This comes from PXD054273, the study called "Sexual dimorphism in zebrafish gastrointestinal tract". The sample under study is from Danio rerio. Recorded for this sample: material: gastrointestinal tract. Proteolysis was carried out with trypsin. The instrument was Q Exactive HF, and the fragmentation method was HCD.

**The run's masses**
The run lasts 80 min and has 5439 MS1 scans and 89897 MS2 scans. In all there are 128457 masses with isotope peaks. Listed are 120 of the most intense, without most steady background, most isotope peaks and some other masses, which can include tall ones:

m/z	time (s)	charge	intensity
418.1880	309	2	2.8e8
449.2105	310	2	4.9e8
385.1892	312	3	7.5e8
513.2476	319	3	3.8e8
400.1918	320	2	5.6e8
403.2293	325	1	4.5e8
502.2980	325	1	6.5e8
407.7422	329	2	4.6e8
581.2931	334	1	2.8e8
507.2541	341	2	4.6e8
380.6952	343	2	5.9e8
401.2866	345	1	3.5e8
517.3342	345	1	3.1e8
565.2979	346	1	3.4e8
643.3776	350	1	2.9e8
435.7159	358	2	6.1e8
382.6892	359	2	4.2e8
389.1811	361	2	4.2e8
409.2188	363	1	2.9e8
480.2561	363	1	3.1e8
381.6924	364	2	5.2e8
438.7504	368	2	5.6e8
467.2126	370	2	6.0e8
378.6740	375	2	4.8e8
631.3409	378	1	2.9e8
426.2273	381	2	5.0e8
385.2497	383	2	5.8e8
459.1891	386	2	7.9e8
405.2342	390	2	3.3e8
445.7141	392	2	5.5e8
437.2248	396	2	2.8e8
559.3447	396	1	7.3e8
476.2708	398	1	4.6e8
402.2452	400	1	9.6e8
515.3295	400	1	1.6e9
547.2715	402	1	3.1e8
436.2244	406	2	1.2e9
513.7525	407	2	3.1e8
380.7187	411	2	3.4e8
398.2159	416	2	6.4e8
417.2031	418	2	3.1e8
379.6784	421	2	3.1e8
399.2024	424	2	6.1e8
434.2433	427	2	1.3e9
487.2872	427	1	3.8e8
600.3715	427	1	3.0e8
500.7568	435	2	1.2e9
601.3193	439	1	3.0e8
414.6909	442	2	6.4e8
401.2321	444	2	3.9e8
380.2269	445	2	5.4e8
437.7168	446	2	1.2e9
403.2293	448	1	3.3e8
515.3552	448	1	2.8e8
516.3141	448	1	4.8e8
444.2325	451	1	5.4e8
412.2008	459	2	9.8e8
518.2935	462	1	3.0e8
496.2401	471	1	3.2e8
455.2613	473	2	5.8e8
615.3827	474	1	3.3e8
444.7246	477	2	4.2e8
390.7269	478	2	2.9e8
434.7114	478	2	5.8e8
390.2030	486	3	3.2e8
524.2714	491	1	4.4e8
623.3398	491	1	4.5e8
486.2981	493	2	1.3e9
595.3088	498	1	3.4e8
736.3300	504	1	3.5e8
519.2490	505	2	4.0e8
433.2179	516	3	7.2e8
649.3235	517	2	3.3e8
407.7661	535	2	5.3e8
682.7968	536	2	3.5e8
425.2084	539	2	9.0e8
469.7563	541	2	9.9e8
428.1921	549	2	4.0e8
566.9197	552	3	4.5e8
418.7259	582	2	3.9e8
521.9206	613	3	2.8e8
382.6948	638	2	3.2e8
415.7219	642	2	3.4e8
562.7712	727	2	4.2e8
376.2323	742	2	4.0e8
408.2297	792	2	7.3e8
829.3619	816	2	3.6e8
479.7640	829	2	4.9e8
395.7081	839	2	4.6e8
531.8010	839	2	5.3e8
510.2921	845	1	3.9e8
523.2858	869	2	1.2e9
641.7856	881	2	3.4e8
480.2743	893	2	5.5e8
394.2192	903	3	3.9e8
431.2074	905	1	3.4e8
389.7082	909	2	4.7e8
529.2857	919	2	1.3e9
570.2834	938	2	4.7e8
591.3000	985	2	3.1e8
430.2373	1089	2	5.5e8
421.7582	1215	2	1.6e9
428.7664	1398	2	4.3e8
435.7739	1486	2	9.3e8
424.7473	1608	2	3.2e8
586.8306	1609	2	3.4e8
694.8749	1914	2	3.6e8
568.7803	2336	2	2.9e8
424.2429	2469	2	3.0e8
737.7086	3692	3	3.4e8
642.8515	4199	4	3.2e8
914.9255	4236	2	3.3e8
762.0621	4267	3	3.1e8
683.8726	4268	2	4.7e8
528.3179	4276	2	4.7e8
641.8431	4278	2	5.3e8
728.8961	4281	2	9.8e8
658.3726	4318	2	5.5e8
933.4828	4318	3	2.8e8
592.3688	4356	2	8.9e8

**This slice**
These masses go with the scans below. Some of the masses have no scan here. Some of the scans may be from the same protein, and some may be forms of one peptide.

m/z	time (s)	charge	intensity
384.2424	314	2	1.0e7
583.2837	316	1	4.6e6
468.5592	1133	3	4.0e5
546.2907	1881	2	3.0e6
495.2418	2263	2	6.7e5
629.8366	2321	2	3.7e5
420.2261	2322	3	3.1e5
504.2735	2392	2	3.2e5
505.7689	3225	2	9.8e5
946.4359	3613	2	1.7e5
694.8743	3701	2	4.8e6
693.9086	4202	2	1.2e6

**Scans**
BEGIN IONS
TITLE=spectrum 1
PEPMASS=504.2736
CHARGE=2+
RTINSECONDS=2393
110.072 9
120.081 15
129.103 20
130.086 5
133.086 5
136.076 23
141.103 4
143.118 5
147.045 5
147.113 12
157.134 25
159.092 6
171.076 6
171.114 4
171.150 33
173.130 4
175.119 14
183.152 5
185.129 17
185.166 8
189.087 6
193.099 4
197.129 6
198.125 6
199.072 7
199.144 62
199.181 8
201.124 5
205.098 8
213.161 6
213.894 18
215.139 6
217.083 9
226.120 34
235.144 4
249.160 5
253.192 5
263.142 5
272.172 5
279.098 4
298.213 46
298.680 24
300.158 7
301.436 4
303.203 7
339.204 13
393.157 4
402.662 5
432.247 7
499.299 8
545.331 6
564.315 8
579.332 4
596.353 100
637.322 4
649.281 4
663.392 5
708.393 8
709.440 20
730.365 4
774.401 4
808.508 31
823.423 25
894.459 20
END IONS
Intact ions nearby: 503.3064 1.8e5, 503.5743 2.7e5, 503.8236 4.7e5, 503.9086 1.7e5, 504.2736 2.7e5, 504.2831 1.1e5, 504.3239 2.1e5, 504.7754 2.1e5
Peak identities:
129.103 → y1-H2O
130.086 → y1-NH3
136.076 → imm. Y
147.113 → y1
157.134 → a2
185.129 → b2
300.158 → b3
303.203 → y3
432.247 → y4
545.331 → y5
708.393 → y6
823.423 → y7
894.459 → y8
Peptide: LADYLEGVK, secure, 99%

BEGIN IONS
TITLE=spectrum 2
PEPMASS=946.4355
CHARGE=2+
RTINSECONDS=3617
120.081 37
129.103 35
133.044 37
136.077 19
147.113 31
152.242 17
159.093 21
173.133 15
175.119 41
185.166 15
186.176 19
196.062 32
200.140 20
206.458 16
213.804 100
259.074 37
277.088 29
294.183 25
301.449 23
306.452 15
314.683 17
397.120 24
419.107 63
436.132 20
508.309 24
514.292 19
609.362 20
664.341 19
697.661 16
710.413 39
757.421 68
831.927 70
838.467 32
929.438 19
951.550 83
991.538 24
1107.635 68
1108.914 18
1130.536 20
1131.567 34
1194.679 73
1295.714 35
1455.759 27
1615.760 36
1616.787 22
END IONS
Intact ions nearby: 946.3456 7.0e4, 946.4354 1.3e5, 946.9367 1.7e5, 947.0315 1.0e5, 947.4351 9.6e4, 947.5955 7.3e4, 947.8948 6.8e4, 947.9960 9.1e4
Peak identities:
120.081 → imm. F
129.103 → y1-H2O
133.044 → imm. C(cam)
147.113 → y1
259.074 → b2-H2O
277.088 → b2
294.183 → y2
419.107 → b3-H2O
508.309 → y4
609.362 → y5
710.413 → y6
838.467 → y7
951.550 → y8
1107.635 → y10
1194.679 → y11
1295.714 → y12
1455.759 → y13
1615.760 → y14
Peptide: EM[+15.9949]C[+57.0215]C[+57.0215]TSGVLQTTTLFK, secure, 99%

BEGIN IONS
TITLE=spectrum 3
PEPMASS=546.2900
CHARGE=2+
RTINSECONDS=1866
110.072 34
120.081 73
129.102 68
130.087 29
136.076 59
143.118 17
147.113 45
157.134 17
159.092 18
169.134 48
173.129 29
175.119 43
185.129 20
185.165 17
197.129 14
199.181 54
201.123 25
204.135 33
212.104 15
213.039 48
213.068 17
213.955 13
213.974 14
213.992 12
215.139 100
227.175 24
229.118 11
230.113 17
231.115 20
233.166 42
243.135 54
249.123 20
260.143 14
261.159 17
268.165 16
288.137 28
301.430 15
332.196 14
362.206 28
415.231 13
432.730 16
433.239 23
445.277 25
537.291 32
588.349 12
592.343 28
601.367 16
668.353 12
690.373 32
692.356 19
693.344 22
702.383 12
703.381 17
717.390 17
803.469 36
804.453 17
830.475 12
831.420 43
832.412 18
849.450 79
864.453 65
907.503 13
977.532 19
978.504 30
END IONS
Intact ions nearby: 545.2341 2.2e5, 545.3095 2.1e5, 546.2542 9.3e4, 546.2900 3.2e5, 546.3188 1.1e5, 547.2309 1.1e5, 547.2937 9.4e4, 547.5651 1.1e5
Peak identities:
120.081 → imm. F
129.102 → y1-H2O
130.087 → y1-NH3
147.113 → y1
204.135 → y2
215.139 → a2
243.135 → b2
332.196 → y3
445.277 → y4
537.291 → precursor-H2O++
592.343 → y5
703.381 → y6-NH3
832.412 → y7-NH3
849.450 → y7
978.504 → y8
Peptide: LEEQFLQGK, secure, 99%

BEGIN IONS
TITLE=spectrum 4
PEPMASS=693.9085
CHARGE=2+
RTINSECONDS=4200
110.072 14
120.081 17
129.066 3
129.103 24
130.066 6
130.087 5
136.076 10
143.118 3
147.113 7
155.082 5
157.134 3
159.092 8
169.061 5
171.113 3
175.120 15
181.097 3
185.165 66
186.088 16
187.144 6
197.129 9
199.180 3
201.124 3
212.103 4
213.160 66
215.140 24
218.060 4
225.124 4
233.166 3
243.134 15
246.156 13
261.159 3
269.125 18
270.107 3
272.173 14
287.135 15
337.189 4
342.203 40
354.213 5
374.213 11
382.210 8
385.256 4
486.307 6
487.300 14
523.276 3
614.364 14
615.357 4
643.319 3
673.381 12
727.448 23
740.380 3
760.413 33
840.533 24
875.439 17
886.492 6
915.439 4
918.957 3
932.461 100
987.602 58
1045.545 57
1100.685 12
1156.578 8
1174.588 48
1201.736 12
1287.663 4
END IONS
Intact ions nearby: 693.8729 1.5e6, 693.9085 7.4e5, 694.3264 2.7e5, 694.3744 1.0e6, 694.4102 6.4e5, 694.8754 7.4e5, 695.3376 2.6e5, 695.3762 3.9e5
Peak identities:
120.081 → imm. F
169.061 → b2-NH3
175.120 → y1
186.088 → b2
269.125 → b3-H2O
270.107 → b3-NH3
272.173 → y2
287.135 → b3
382.210 → b4-H2O
385.256 → y3
486.307 → y4
614.364 → y5
727.448 → y6
840.533 → y7
987.602 → y8
1100.685 → y9
1201.736 → y10
Peptide: GQTIFIIQTIPR, secure, 99%
Likely interfering peptide: VLEIGDSWLQAR, 2+, precursor 693.87. Ions: b2 213.160, y2 246.156, b3 342.203, y3 374.213, y4 487.300, y5 673.381, y6 760.413, y7 875.439, y8 932.461, y9 1045.545, y10 1174.588

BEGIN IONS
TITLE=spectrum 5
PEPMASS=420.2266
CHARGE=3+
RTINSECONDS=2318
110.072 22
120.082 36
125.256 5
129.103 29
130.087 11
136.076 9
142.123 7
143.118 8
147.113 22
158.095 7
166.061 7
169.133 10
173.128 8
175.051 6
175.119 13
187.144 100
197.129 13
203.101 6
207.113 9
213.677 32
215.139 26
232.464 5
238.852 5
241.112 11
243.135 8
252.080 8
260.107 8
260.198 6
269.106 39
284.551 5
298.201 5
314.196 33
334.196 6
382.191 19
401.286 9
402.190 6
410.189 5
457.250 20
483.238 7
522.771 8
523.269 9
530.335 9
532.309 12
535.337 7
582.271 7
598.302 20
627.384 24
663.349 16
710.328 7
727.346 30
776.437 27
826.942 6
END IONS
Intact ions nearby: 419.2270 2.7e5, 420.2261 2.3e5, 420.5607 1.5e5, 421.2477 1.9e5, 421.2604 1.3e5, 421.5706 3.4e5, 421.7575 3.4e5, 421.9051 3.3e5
Peak identities:
110.072 → imm. H
129.103 → y1-H2O
130.087 → y1-NH3
147.113 → y1
187.144 → a2
197.129 → b2-H2O
215.139 → b2
382.191 → internal IMH
457.250 → y8++
483.238 → b4
522.771 → y9++
523.269 → y9++ 13C
532.309 → y5
663.349 → y6
776.437 → y7
Peptide: TIMHLMINSAK, secure, 99%

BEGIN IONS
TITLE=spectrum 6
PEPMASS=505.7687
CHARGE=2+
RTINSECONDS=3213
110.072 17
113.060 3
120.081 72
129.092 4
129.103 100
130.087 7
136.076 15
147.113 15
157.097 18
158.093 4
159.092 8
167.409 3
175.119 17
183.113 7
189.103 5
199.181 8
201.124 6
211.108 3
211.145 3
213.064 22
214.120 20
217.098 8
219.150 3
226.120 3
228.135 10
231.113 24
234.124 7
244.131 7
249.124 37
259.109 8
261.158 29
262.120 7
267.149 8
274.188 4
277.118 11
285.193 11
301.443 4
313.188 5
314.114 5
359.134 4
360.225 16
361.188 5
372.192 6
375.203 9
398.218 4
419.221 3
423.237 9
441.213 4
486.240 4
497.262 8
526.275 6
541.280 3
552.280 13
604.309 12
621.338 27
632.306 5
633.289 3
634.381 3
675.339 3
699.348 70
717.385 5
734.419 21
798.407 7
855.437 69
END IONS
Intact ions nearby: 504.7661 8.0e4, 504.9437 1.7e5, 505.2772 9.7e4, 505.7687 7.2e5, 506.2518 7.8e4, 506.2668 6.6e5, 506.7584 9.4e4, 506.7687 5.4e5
Peak identities:
120.081 → imm. F
129.103 → y1-H2O
130.087 → y1-NH3
147.113 → y1
244.131 → y2-NH3
249.124 → a2
259.109 → b2-H2O
261.158 → y2
277.118 → b2
360.225 → y3
361.188 → internal NFV
372.192 → b3-H2O
375.203 → internal FLN
486.240 → b4-H2O
497.262 → precursor-NH3++
604.309 → y5-NH3
621.338 → y5
734.419 → y6
Peptide: EFLNFVNK, probable, 85%

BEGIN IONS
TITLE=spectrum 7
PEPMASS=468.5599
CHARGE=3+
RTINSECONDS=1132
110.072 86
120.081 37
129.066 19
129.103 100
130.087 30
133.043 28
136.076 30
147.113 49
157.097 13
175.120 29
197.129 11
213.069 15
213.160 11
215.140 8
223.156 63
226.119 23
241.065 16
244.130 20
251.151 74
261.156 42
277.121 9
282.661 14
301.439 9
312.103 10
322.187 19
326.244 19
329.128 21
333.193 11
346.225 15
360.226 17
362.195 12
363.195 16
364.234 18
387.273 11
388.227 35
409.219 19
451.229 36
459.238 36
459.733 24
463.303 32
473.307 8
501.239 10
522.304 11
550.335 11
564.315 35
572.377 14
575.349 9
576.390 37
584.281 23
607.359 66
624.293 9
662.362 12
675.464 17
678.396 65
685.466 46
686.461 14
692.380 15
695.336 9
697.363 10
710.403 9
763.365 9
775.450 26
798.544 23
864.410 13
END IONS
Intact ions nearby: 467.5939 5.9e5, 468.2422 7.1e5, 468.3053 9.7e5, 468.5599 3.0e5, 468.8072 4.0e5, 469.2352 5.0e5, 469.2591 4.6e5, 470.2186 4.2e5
Peak identities:
110.072 → imm. H
129.103 → a2
130.087 → y1-NH3
133.043 → imm. C(cam)
136.076 → imm. Y
147.113 → y1
157.097 → b2
226.119 → b3-H2O
244.130 → b3
624.293 → y10++
763.365 → y6
Peptide: GVSPYHVVEEC[+57.0215]K, probable, 90%
Likely interfering peptide: HLIVLVNK, 2+, precursor 468.31. Ions: b2 251.151, y2 261.156, y3 360.226, b3 364.234, b4 463.303, y4 473.307, y5 572.377, b5 576.390, y6 685.466, y7 798.544

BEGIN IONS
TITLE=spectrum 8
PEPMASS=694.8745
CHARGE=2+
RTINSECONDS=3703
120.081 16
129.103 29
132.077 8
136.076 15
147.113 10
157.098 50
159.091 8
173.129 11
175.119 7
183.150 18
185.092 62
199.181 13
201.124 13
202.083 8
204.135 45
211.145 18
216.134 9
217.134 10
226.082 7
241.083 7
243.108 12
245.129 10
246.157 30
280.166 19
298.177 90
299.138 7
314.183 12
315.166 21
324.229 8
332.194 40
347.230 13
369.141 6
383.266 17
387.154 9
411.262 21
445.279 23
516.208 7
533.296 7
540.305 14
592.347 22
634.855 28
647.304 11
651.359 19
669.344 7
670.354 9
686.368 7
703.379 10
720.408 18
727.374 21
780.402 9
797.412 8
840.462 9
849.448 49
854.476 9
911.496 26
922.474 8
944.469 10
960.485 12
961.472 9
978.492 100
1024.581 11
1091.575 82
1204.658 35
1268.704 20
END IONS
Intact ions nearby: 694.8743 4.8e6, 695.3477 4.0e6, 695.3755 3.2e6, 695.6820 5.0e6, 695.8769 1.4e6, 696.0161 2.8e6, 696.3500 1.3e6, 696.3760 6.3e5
Against scan 3, this peptide measures about 297.17 Da heavier. Shared peaks include that scan's y1, y2, y3, y4, y5, y7 and y8. Shifted by that mass: scan 3's b2 to 540.305 (b5 here).
Peak identities:
120.081 → imm. F
129.103 → y1-H2O
147.113 → y1
157.098 → a2
183.150 → internal PL-CO
185.092 → b2
204.135 → y2
211.145 → internal PL
280.166 → b3-H2O
298.177 → b3
314.183 → y3-H2O
315.166 → y3-NH3
324.229 → internal PLL
332.194 → y3
369.141 → internal EEQ-H2O
383.266 → a4
387.154 → internal EEQ
411.262 → b4
445.279 → y4
540.305 → b5
592.347 → y5
651.359 → y11++
669.344 → b6
686.368 → precursor-NH3++
703.379 → y6-NH3
720.408 → y6
797.412 → b7
849.448 → y7
944.469 → b8
960.485 → y8-H2O
961.472 → y8-NH3
978.492 → y8
1091.575 → y9
1204.658 → y10
Peptide: SPLLEEQFLQGK, secure, 99%

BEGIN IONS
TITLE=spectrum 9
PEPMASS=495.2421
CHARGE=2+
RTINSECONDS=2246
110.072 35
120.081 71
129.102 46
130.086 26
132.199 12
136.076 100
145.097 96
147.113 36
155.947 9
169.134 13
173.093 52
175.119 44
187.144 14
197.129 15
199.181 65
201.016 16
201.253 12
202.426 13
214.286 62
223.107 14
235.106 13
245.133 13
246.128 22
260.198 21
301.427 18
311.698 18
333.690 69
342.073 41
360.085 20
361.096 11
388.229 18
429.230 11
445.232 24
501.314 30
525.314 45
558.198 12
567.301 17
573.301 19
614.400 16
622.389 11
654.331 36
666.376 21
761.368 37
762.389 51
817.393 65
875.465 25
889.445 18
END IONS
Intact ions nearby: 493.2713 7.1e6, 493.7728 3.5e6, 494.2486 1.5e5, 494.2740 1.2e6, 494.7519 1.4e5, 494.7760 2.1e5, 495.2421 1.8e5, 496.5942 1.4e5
Peak identities:
120.081 → imm. F
129.102 → y1-H2O
130.086 → y1-NH3
136.076 → imm. Y
145.097 → a2
147.113 → y1
173.093 → b2
260.198 → y2
567.301 → y4
654.331 → y5
817.393 → y6
Peptide: TAYSC[+57.0215]FLK, secure, 99%

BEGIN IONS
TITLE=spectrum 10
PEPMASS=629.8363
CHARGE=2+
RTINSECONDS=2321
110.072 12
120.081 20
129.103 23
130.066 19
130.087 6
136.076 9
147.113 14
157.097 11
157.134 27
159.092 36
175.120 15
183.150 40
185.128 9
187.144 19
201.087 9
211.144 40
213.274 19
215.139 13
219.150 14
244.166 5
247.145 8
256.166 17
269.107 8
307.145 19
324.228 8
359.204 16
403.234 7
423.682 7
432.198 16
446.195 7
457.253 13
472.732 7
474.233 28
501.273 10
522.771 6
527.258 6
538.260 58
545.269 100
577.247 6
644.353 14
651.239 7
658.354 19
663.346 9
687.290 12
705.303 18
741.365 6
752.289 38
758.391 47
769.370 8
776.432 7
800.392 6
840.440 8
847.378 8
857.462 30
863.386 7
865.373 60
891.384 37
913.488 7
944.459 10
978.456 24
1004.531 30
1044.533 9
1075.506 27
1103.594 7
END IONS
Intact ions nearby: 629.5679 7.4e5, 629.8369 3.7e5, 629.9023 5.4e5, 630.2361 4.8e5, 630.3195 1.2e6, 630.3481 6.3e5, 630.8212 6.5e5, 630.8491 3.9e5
Same neutral mass as scan 5, at another charge and at about the same time. The peaks in common include that scan's b2, y1, y6, y7, y8++ and y9++.
Peak identities:
110.072 → imm. H
129.103 → y1-H2O
130.087 → y1-NH3
147.113 → y1
187.144 → a2
215.139 → b2
457.253 → y8++
522.771 → y9++
663.346 → y6
776.432 → y7
840.440 → b7
913.488 → y8
1044.533 → y9
Peptide: TIMHLMINSAK, probable, 90%

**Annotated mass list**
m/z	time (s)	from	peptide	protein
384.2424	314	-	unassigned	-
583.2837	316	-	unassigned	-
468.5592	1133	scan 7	GVSPYHVVEEC[+57.0215]K	dnpep
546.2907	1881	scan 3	LEEQFLQGK	rps8
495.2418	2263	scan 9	TAYSC[+57.0215]FLK	coa7
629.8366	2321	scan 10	TIMHLMINSAK	dnm2b
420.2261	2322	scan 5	TIMHLMINSAK	dnm2b
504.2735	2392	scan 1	LADYLEGVK	coa7
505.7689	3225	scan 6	EFLNFVNK	dnpep
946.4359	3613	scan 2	EM[+15.9949]C[+57.0215]C[+57.0215]TSGVLQTTTLFK	dnpep
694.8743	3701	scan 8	SPLLEEQFLQGK	rps8
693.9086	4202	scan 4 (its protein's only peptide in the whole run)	GQTIFIIQTIPR	prpsap1 (rests on one peptide)

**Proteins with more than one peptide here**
- Scans 1 and 9: 2 peptides of Cytochrome c oxidase assembly factor 7 (coa7, Q5TYQ3). These scans cover residues 40-48 and 91-98 of its 229 residues.
- Scans 2, 6 and 7: 3 peptides of Aspartyl aminopeptidase (dnpep, F1QRP8). These scans cover residues 19-38 and 443-458 of its 474 residues.
- Scans 3 and 8: 2 peptides of Small ribosomal subunit protein eS8 (rps8, P62247). These scans cover residues 159-170 of its 208 residues.